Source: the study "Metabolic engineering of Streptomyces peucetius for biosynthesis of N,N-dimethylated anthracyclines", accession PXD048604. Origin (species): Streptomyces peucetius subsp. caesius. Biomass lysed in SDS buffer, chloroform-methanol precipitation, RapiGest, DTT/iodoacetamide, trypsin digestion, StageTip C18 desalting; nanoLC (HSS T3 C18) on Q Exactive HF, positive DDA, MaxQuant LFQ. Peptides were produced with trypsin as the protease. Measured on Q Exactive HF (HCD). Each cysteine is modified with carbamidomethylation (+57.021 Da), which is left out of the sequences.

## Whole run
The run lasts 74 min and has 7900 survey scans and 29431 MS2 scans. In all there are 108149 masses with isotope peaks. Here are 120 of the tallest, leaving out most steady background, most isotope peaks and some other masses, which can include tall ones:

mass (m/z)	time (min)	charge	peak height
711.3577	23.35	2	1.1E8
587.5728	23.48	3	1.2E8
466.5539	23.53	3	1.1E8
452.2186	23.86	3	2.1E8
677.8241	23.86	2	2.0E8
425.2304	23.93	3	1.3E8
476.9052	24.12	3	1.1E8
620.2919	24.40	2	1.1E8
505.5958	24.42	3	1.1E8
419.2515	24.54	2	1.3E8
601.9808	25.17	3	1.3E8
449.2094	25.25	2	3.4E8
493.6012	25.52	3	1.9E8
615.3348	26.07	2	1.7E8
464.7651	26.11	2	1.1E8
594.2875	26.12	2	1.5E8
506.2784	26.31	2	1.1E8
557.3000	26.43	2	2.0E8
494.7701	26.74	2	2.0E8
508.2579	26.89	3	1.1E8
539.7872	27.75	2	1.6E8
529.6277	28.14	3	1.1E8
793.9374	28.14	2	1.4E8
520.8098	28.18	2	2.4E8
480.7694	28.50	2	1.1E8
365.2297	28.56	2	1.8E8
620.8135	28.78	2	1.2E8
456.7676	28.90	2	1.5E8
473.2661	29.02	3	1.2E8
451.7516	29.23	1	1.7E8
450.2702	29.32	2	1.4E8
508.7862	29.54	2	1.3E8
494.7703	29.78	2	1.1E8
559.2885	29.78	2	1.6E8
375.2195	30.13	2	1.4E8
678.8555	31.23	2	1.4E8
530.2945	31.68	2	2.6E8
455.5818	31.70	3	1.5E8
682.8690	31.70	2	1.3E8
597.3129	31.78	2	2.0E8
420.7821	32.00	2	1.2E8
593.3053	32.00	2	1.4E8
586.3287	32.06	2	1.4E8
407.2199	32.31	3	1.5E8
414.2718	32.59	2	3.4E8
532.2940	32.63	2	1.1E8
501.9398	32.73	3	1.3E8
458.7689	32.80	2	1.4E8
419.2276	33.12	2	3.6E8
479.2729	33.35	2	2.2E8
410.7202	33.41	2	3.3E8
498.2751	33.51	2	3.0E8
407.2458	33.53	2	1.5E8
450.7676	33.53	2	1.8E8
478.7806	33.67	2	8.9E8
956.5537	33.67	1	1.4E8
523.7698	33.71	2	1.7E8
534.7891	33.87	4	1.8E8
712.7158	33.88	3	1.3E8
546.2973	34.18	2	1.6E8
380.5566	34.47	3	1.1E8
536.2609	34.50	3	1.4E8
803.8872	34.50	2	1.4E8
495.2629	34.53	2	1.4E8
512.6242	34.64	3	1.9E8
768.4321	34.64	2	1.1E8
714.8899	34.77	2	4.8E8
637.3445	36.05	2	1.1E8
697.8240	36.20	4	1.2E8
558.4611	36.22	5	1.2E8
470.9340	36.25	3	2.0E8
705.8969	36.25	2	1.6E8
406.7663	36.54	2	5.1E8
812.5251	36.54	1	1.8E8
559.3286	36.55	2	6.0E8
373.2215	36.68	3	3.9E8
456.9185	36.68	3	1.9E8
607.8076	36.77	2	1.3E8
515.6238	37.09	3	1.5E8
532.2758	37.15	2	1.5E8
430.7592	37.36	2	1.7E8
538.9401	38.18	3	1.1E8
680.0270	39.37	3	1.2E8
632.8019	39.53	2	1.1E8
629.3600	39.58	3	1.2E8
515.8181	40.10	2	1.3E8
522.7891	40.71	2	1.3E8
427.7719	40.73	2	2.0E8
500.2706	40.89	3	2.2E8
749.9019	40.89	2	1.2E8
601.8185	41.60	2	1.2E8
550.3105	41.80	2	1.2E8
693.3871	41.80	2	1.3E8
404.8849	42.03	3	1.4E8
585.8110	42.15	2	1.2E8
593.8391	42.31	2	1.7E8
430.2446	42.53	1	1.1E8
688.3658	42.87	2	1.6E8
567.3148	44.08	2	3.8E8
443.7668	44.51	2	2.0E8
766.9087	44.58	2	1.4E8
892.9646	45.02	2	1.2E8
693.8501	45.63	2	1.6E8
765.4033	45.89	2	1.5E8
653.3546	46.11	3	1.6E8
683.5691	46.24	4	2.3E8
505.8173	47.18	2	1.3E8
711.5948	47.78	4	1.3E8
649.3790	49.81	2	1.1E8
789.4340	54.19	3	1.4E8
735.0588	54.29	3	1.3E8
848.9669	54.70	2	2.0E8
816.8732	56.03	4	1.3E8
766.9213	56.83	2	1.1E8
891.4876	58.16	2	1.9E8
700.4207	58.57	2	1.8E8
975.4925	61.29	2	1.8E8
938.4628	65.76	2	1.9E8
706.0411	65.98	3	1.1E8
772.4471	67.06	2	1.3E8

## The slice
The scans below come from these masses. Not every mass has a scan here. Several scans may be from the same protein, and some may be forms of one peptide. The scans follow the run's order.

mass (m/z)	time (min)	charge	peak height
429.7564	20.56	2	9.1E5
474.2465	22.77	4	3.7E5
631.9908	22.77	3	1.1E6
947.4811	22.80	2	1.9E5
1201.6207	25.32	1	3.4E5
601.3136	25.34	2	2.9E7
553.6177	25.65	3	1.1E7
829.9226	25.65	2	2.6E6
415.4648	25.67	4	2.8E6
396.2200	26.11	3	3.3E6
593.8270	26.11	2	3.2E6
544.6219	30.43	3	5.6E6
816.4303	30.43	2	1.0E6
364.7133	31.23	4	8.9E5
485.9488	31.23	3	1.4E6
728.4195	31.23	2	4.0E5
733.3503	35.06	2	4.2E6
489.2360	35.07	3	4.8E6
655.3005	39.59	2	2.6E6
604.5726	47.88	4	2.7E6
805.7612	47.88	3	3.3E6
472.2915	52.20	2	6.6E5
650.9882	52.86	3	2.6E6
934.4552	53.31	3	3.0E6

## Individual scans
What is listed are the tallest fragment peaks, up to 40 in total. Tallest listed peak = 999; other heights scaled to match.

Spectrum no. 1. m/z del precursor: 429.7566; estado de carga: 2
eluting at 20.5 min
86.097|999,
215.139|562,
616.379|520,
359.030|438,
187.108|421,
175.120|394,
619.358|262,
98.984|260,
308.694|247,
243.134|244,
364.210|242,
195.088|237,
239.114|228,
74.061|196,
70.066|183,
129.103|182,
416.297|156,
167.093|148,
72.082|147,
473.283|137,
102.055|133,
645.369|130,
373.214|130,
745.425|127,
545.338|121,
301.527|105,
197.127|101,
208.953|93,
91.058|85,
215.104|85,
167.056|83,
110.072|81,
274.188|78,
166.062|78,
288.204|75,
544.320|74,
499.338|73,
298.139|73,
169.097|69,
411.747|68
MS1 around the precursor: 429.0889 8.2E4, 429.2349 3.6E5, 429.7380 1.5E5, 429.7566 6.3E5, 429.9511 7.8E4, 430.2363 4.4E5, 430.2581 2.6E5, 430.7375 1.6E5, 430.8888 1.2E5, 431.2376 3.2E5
Best hit: LEAEKLR
Match confidence: 0.99
Assigned peaks:
m/z 86.10: imm. L/I
m/z 102.06: imm. E
m/z 175.12: y1
m/z 215.14: a2
m/z 243.13: b2
m/z 288.20: y2
m/z 308.69: y5 2+
m/z 364.21: y6-H2O 2+
m/z 373.21: y6 2+
m/z 416.30: y3
m/z 545.34: y4
m/z 616.38: y5
m/z 745.43: y6

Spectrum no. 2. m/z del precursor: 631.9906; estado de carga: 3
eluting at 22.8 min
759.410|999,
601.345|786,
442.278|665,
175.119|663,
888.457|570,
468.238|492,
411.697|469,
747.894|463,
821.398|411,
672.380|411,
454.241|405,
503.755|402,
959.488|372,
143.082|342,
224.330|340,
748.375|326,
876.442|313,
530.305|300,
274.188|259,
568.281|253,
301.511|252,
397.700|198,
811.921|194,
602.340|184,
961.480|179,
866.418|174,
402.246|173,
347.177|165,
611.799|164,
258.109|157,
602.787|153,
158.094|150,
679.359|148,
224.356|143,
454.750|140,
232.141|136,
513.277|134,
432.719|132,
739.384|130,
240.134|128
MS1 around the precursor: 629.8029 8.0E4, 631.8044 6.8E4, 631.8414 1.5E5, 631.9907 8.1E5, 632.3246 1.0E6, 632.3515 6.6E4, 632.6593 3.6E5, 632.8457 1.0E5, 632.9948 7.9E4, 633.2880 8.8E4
Best hit: AAEQHRELAESAAQQVR
Match confidence: 0.99
Assigned peaks:
m/z 143.08: b2
m/z 158.09: y1-NH3
m/z 175.12: y1
m/z 258.11: int(EQ)
m/z 274.19: y2
m/z 347.18: b6 2+
m/z 402.25: y3
m/z 411.70: b7 2+
m/z 468.24: b8 2+
m/z 503.76: b9 2+
m/z 513.28: y4-NH3
m/z 530.31: y4
m/z 568.28: b10 2+
m/z 601.35: y5
m/z 602.79: b11-H2O 2+
m/z 611.80: b11 2+
m/z 672.38: y6
m/z 679.36: y12 2+
m/z 739.38: y13-NH3 2+
m/z 747.89: y13 2+
m/z 759.41: y7
m/z 811.92: y14 2+
m/z 876.44: y15 2+
m/z 888.46: y8
m/z 959.49: y9

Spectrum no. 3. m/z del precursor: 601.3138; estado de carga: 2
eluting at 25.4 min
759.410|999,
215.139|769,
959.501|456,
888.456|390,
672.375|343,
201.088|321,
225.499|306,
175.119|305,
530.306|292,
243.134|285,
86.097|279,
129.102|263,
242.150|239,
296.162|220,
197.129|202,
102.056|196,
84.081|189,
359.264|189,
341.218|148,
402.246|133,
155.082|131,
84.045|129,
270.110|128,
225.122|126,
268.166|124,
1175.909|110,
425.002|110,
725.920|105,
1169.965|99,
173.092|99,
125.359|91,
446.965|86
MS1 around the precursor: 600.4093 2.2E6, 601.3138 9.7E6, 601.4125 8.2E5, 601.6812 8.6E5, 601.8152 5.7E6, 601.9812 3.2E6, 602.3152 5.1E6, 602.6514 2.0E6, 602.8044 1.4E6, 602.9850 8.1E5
Relative to scan 2, this peptide measures about 692.34 Da lighter. The peaks in common include that scan's y1, y3, y4, y6, y7, y8 and y9.
Best hit: ELAESAAQQVR
Match confidence: 0.99
Assigned peaks:
m/z 84.05: imm. E-H2O
m/z 86.10: imm. L/I
m/z 102.06: a1
m/z 173.09: int(AE-CO)
m/z 175.12: y1
m/z 201.09: int(AE)
m/z 215.14: a2
m/z 225.12: b2-H2O
m/z 243.13: b2
m/z 296.16: b3-H2O
m/z 402.25: y3
m/z 530.31: y4
m/z 672.38: y6
m/z 759.41: y7
m/z 888.46: y8
m/z 959.50: y9

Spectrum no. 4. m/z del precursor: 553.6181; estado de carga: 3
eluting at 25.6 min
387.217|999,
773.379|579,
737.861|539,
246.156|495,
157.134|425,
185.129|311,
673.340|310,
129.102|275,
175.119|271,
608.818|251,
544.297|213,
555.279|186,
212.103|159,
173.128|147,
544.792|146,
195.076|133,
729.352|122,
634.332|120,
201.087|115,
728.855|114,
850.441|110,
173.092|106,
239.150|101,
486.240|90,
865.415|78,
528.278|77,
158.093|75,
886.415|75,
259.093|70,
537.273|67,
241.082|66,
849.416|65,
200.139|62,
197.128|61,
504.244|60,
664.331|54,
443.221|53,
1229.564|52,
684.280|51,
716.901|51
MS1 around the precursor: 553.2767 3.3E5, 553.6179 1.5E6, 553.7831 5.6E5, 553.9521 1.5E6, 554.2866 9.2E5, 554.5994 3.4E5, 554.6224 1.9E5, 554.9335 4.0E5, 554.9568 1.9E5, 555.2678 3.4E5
Best hit: LAEEEAKDLREEAR
Match confidence: 0.99
Assigned peaks:
m/z 157.13: a2
m/z 158.09: y1-NH3
m/z 173.09: int(AE-CO)
m/z 175.12: y1
m/z 185.13: b2
m/z 200.14: int(AK)
m/z 201.09: int(AE)
m/z 241.08: int(EE-H2O)
m/z 246.16: y2
m/z 259.09: int(EE)
m/z 387.22: y6 2+
m/z 504.24: y4
m/z 528.28: int(LREE)
m/z 544.30: y9 2+
m/z 608.82: y10 2+
m/z 664.33: y11-H2O 2+
m/z 673.34: y11 2+
m/z 728.86: y12-H2O 2+
m/z 729.35: y12-NH3 2+
m/z 737.86: y12 2+
m/z 773.38: y13 2+
m/z 886.42: b8

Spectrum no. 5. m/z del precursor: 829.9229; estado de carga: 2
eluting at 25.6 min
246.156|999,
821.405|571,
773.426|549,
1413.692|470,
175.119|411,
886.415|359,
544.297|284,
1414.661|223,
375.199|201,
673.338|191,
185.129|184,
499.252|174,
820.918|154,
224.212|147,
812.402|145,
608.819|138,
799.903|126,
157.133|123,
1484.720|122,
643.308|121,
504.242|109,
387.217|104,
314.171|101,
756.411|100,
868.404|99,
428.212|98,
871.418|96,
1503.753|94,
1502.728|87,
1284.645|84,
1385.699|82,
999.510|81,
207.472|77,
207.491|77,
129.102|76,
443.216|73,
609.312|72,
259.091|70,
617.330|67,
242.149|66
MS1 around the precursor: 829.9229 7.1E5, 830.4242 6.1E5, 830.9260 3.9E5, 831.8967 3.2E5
The same neutral mass as scan 4, at another charge and at about the same time. Shared peaks include scan 4's b2, b8, y1, y2, y4, y9 2+, y10 2+ and y11 2+.
Best hit: LAEEEAKDLREEAR
Match confidence: 0.99
Assigned peaks:
m/z 157.13: a2
m/z 175.12: y1
m/z 185.13: b2
m/z 246.16: y2
m/z 259.09: int(EE)
m/z 314.17: b3
m/z 375.20: y3
m/z 443.22: b4
m/z 504.24: y4
m/z 544.30: y9 2+
m/z 608.82: y10 2+
m/z 673.34: y11 2+
m/z 773.43: y6
m/z 820.92: parent-H2O 2+
m/z 821.41: parent-NH3 2+
m/z 868.40: b8-H2O
m/z 886.42: b8
m/z 999.51: b9
m/z 1284.65: b11
m/z 1385.70: a12
m/z 1413.69: b12
m/z 1484.72: b13

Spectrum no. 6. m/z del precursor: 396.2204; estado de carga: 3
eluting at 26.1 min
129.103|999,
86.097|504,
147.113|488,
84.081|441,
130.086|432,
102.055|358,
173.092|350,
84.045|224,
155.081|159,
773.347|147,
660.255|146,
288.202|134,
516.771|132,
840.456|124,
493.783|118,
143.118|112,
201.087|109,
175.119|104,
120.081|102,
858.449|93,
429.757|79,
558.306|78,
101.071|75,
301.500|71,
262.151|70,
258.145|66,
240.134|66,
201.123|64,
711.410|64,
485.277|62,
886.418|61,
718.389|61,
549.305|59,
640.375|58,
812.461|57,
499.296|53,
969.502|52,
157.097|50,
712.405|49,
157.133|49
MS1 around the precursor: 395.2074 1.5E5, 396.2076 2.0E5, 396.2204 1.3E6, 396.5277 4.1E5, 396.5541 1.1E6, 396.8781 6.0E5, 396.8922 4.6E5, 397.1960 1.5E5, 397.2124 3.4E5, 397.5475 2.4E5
Best hit: AEQLRLEAEK
Match confidence: 0.99
Assigned peaks:
m/z 84.05: imm. E-H2O
m/z 84.08: imm. K-NH3
m/z 86.10: imm. L/I
m/z 101.07: imm. Q
m/z 102.06: imm. E
m/z 129.10: y1-H2O
m/z 130.09: y1-NH3
m/z 147.11: y1
m/z 173.09: a2
m/z 201.09: b2
m/z 258.15: y2-H2O
m/z 429.76: y7 2+
m/z 485.28: y8-NH3 2+
m/z 493.78: y8 2+
m/z 549.31: y9-H2O 2+
m/z 558.31: y9 2+
m/z 711.41: b6
m/z 812.46: a7
m/z 840.46: b7

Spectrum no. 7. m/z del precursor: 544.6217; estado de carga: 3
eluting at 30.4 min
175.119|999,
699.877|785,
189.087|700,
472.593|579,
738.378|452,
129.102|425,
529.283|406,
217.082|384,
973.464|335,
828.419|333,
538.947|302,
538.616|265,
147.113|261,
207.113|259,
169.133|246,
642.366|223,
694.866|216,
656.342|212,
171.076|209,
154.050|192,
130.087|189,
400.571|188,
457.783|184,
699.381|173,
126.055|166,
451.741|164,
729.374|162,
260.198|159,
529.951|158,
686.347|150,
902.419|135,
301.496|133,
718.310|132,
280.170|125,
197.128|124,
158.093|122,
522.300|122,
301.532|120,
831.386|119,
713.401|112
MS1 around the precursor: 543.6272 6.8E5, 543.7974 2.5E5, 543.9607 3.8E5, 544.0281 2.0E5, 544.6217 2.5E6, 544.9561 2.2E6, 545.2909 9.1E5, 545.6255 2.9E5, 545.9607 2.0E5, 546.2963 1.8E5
Best hit: SESERELAALTNRR
Match confidence: 0.99
Assigned peaks:
m/z 158.09: y1-NH3
m/z 175.12: y1
m/z 189.09: a2
m/z 217.08: b2
m/z 457.78: y8 2+
m/z 472.59: y12 3+
m/z 522.30: y9 2+
m/z 529.28: y4-NH3
m/z 538.62: parent-H2O 3+
m/z 538.95: parent-NH3 3+
m/z 642.37: y5-NH3
m/z 699.38: y12-H2O 2+
m/z 699.88: y12-NH3 2+
m/z 713.40: y6-NH3
m/z 718.31: b6
m/z 729.37: b13 2+
m/z 831.39: b7
m/z 902.42: b8
m/z 973.46: b9

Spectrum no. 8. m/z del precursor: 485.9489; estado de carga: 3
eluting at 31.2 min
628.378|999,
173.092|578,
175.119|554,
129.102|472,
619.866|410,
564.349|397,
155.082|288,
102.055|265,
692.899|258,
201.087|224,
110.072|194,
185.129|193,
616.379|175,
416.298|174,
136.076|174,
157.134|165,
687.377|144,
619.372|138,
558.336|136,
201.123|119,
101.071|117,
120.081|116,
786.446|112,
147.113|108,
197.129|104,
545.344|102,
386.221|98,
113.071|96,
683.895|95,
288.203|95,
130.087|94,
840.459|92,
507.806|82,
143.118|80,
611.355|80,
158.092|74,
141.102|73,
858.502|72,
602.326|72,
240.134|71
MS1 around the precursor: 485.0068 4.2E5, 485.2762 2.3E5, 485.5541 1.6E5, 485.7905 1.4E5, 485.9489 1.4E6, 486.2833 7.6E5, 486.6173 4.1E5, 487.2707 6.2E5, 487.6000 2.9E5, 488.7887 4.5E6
Relative to scan 6, the neutral mass is about 269.19 Da heavier. Shared peaks include that scan's b2 and b7. Moved by the same mass, divided by the ion's charge: that scan's y1 to 416.30 (y3 here), y7 2+ to 564.35 (y9 2+ here), y8 2+ to 628.38 (y10 2+ here), y9 2+ to 692.90 (y11 2+ here).
Best hit: AEQLRLEAEKLR
Match confidence: 0.99
Assigned peaks:
m/z 101.07: imm. Q
m/z 102.06: imm. E
m/z 158.09: y1-NH3
m/z 173.09: a2
m/z 175.12: y1
m/z 201.09: b2
m/z 288.20: y2
m/z 416.30: y3
m/z 507.81: y8 2+
m/z 545.34: y4
m/z 564.35: y9 2+
m/z 616.38: y5
m/z 619.37: y10-H2O 2+
m/z 619.87: y10-NH3 2+
m/z 628.38: y10 2+
m/z 683.90: y11-H2O 2+
m/z 692.90: y11 2+
m/z 840.46: b7
m/z 858.50: y7

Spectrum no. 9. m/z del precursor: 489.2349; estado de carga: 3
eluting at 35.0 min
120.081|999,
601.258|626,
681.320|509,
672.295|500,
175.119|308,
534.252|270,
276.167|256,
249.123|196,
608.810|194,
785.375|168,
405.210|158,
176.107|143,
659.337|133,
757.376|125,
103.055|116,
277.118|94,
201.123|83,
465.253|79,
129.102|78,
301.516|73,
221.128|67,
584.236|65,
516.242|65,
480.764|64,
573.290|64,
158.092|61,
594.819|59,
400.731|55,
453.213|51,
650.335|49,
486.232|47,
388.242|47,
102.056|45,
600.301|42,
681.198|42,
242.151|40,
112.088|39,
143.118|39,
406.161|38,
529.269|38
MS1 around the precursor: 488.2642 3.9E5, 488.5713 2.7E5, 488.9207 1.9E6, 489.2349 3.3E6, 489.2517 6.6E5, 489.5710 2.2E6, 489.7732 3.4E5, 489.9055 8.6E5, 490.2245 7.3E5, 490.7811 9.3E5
Best hit: REEADALFEETR
Match confidence: 0.99
Assigned peaks:
m/z 102.06: imm. E
m/z 112.09: imm. R-NH3
m/z 120.08: imm. F
m/z 158.09: y1-NH3
m/z 175.12: y1
m/z 249.12: int(FE-CO)
m/z 276.17: y2
m/z 277.12: int(FE)
m/z 405.21: y3
m/z 406.16: int(FEE)
m/z 486.23: b4
m/z 516.24: y4-H2O
m/z 534.25: y4
m/z 584.24: b5-NH3
m/z 601.26: b5
m/z 672.30: b6
m/z 681.32: y5
m/z 785.38: b7

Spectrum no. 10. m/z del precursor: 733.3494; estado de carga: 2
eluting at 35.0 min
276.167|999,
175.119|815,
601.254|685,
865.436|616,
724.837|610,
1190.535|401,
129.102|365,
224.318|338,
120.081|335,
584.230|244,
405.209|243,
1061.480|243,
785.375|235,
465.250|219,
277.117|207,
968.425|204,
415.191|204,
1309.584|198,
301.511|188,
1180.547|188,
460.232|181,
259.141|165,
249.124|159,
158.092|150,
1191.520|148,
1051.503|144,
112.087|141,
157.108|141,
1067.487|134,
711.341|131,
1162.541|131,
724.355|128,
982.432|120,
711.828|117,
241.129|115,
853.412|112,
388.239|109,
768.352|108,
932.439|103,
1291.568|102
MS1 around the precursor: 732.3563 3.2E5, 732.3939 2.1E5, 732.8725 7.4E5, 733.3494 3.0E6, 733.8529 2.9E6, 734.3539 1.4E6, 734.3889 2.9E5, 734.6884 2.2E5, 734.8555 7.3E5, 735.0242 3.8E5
Same neutral mass as scan 9, in a different charge state and at about the same time. Shared peaks include scan 9's b5, b7, y1, y2 and y3.
Best hit: REEADALFEETR
Match confidence: 0.99
Assigned peaks:
m/z 112.09: imm. R-NH3
m/z 120.08: imm. F
m/z 157.11: y1-H2O
m/z 158.09: y1-NH3
m/z 175.12: y1
m/z 249.12: int(FE-CO)
m/z 259.14: y2-NH3
m/z 276.17: y2
m/z 277.12: int(FE)
m/z 405.21: y3
m/z 415.19: b3
m/z 584.23: b5-NH3
m/z 601.25: b5
m/z 724.36: parent-H2O 2+
m/z 724.84: parent-NH3 2+
m/z 768.35: b7-NH3
m/z 785.38: b7
m/z 865.44: y7
m/z 932.44: b8
m/z 1051.50: y9
m/z 1061.48: b9
m/z 1162.54: y10-H2O
m/z 1180.55: y10
m/z 1190.54: b10
m/z 1291.57: b11
m/z 1309.58: y11

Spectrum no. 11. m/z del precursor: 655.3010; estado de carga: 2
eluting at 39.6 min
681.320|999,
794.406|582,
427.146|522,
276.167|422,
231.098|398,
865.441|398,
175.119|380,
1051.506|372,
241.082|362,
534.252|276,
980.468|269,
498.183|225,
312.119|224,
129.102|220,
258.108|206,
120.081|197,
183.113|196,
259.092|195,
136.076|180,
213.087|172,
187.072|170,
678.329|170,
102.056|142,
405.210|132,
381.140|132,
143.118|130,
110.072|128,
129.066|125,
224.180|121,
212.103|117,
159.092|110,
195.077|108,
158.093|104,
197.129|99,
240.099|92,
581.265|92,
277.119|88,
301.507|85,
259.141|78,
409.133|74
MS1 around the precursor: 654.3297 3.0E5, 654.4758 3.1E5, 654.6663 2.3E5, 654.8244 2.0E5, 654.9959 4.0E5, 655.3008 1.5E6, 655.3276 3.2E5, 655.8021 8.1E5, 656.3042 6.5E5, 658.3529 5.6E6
Against scan 9, the neutral mass is about 156.10 Da lighter. The peaks in common include that scan's y1, y2, y3, y4 and y5.
Best hit: EEADALFEETR
Match confidence: 0.99
Assigned peaks:
m/z 102.06: a1
m/z 120.08: imm. F
m/z 158.09: y1-NH3
m/z 175.12: y1
m/z 187.07: int(AD)
m/z 231.10: a2
m/z 241.08: b2-H2O
m/z 258.11: int(ADA)
m/z 259.09: b2
m/z 259.14: y2-NH3
m/z 276.17: y2
m/z 277.12: int(FE)
m/z 312.12: b3-H2O
m/z 405.21: y3
m/z 427.15: b4-H2O
m/z 498.18: b5-H2O
m/z 534.25: y4
m/z 681.32: y5
m/z 794.41: y6
m/z 865.44: y7
m/z 980.47: y8
m/z 1051.51: y9

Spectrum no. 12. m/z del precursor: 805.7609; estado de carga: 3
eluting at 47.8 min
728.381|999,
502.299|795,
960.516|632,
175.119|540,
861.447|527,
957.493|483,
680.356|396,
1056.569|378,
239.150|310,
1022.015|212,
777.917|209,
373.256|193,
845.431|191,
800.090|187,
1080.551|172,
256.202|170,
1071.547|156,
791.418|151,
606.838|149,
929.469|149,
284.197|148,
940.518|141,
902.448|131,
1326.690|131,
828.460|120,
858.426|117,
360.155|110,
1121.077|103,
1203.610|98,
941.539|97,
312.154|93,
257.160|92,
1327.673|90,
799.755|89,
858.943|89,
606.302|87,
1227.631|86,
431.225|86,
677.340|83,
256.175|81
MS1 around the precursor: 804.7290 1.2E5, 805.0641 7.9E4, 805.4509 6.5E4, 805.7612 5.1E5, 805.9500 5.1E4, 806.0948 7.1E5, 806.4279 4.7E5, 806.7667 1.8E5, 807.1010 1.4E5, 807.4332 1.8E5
Best hit: VRETTLGALDRQDVPFDEVVR
Match confidence: 0.99
Assigned peaks:
m/z 175.12: y1
m/z 239.15: b2-NH3
m/z 256.18: b2
m/z 257.16: y2-NH3
m/z 312.15: int(DVP)
m/z 360.16: int(PFD)
m/z 373.26: y3
m/z 431.23: y7 2+
m/z 502.30: y4
m/z 606.84: b11 2+
m/z 680.36: y11 2+
m/z 728.38: b13 2+
m/z 777.92: b14 2+
m/z 799.76: parent-H2O 3+
m/z 800.09: parent-NH3 3+
m/z 828.46: b8
m/z 861.45: y7
m/z 941.54: b9
m/z 957.49: b17 2+
m/z 960.52: y8
m/z 1022.02: b18 2+
m/z 1056.57: b10
m/z 1071.55: b19 2+
m/z 1080.55: y19 2+
m/z 1121.08: b20 2+
m/z 1203.61: y10

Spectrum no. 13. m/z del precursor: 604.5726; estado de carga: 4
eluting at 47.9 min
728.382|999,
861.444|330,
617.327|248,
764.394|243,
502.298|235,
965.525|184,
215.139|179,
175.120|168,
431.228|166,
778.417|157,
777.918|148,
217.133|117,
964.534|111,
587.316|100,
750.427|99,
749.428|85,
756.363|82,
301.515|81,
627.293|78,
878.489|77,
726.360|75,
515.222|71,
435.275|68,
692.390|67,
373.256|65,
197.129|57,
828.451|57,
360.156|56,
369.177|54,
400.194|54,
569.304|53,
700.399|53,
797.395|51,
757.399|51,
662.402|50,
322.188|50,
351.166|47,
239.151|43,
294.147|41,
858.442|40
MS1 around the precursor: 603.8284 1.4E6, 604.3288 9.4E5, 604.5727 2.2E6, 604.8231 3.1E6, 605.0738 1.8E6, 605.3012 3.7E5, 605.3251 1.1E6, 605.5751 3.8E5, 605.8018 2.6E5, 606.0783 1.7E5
Same neutral mass as scan 12, at another charge and at about the same time. The peaks in common include scan 12's b8, b13 2+, b14 2+, y1, y3, y4, y7 and y7 2+.
Best hit: VRETTLGALDRQDVPFDEVVR
Match confidence: 0.99
Assigned peaks:
m/z 175.12: y1
m/z 197.13: int(VP)
m/z 215.14: int(TL)
m/z 239.15: b2-NH3
m/z 360.16: int(PFD)
m/z 373.26: y3
m/z 400.19: int(DRQ)
m/z 431.23: y7 2+
m/z 502.30: y4
m/z 515.22: int(DRQD)
m/z 569.30: b5-H2O
m/z 587.32: b5
m/z 617.33: y5
m/z 700.40: b6
m/z 728.38: b13 2+
m/z 764.39: y6
m/z 777.92: b14 2+
m/z 778.42: b14 2+ isotope
m/z 828.45: b8
m/z 858.44: y15 2+
m/z 861.44: y7

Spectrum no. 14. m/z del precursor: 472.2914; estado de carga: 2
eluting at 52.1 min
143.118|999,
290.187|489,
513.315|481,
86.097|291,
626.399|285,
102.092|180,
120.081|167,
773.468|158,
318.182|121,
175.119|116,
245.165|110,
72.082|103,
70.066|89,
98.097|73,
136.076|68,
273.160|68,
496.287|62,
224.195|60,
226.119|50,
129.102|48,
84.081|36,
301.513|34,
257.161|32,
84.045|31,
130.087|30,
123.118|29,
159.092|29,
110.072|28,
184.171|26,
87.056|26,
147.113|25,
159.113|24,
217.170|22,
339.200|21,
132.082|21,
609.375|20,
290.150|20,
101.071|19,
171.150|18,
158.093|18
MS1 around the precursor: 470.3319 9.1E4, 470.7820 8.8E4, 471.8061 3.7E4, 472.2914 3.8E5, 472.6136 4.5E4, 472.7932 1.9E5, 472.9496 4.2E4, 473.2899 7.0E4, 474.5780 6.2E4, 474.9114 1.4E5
Best hit: LFGLGPALR
Match confidence: 0.75
Other possibilities: LGFLGPALR, 0.10
The peaks leave doubt about the order of one residue pair.
Assigned peaks (first sequence):
m/z 70.07: imm. P
m/z 86.10: imm. L/I
m/z 120.08: imm. F
m/z 158.09: y1-NH3
m/z 175.12: y1
m/z 226.12: int(GPA)
m/z 257.16: y5 2+
m/z 290.19: a3
m/z 318.18: b3
m/z 339.20: int(LGPA)
m/z 496.29: y5-NH3
m/z 513.32: y5
m/z 609.38: y6-NH3
m/z 626.40: y6

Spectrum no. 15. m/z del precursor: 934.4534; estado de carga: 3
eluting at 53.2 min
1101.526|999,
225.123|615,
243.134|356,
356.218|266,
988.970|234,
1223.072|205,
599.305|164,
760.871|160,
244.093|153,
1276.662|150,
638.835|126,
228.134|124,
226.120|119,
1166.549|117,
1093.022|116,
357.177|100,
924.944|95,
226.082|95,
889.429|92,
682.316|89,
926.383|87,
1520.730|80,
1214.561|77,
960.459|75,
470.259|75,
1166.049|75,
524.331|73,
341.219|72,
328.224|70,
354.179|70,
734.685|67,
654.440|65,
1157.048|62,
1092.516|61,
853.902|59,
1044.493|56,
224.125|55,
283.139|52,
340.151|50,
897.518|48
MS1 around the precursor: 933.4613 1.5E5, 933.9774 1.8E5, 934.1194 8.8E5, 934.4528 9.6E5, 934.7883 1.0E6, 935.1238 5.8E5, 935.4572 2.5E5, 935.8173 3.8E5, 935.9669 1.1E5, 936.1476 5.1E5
Best hit: CPVCATFEQAVGETVEKDVDAGKYK
Match confidence: 0.30
Assigned peaks:
m/z 760.87: y14-H2O 2+
m/z 1214.56: y22-NH3 2+
m/z 1223.07: y22 2+
m/z 1520.73: y14-H2O

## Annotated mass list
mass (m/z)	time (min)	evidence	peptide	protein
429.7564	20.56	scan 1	LEAEKLR	Cellulose-binding protein (A0ABY6IFF8)
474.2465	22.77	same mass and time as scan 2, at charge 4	AAEQHRELAESAAQQVR	Cellulose-binding protein (A0ABY6IFF8)
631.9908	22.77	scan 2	AAEQHRELAESAAQQVR	Cellulose-binding protein (A0ABY6IFF8)
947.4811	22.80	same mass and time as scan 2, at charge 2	AAEQHRELAESAAQQVR	Cellulose-binding protein (A0ABY6IFF8)
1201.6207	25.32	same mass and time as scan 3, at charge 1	ELAESAAQQVR	Cellulose-binding protein (A0ABY6IFF8)
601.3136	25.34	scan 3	ELAESAAQQVR	Cellulose-binding protein (A0ABY6IFF8)
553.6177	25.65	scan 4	LAEEEAKDLREEAR	Cellulose-binding protein (A0ABY6IFF8)
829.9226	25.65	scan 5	LAEEEAKDLREEAR	Cellulose-binding protein (A0ABY6IFF8)
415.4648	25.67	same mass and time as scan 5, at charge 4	LAEEEAKDLREEAR	Cellulose-binding protein (A0ABY6IFF8)
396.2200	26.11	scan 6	AEQLRLEAEK	Cellulose-binding protein (A0ABY6IFF8)
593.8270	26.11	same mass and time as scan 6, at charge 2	AEQLRLEAEK	Cellulose-binding protein (A0ABY6IFF8)
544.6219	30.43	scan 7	SESERELAALTNRR	Cellulose-binding protein (A0ABY6IFF8)
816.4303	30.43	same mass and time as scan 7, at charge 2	SESERELAALTNRR	Cellulose-binding protein (A0ABY6IFF8)
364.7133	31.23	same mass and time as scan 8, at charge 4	AEQLRLEAEKLR	Cellulose-binding protein (A0ABY6IFF8)
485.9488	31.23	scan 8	AEQLRLEAEKLR	Cellulose-binding protein (A0ABY6IFF8)
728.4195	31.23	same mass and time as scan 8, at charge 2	AEQLRLEAEKLR	Cellulose-binding protein (A0ABY6IFF8)
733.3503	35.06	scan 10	REEADALFEETR	Cellulose-binding protein (A0ABY6IFF8)
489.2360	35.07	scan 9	REEADALFEETR	Cellulose-binding protein (A0ABY6IFF8)
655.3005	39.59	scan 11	EEADALFEETR	Cellulose-binding protein (A0ABY6IFF8)
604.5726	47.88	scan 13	VRETTLGALDRQDVPFDEVVR	-
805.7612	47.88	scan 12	VRETTLGALDRQDVPFDEVVR	-
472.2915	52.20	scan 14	LFGLGPALR (uncertain)	-
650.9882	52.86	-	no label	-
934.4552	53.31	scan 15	CPVCATFEQAVGETVEKDVDAGKYK (only a guess)	-

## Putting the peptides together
- Scans 1, 2, 3, 4, 5, 6, 7, 8, 9, 10 and 11: 9 peptides of Cellulose-binding protein (OGH68_25175, A0ABY6IFF8). These scans cover residues 81-94, 96-112, 156-167, 210-221 and 255-268 of its 312 residues.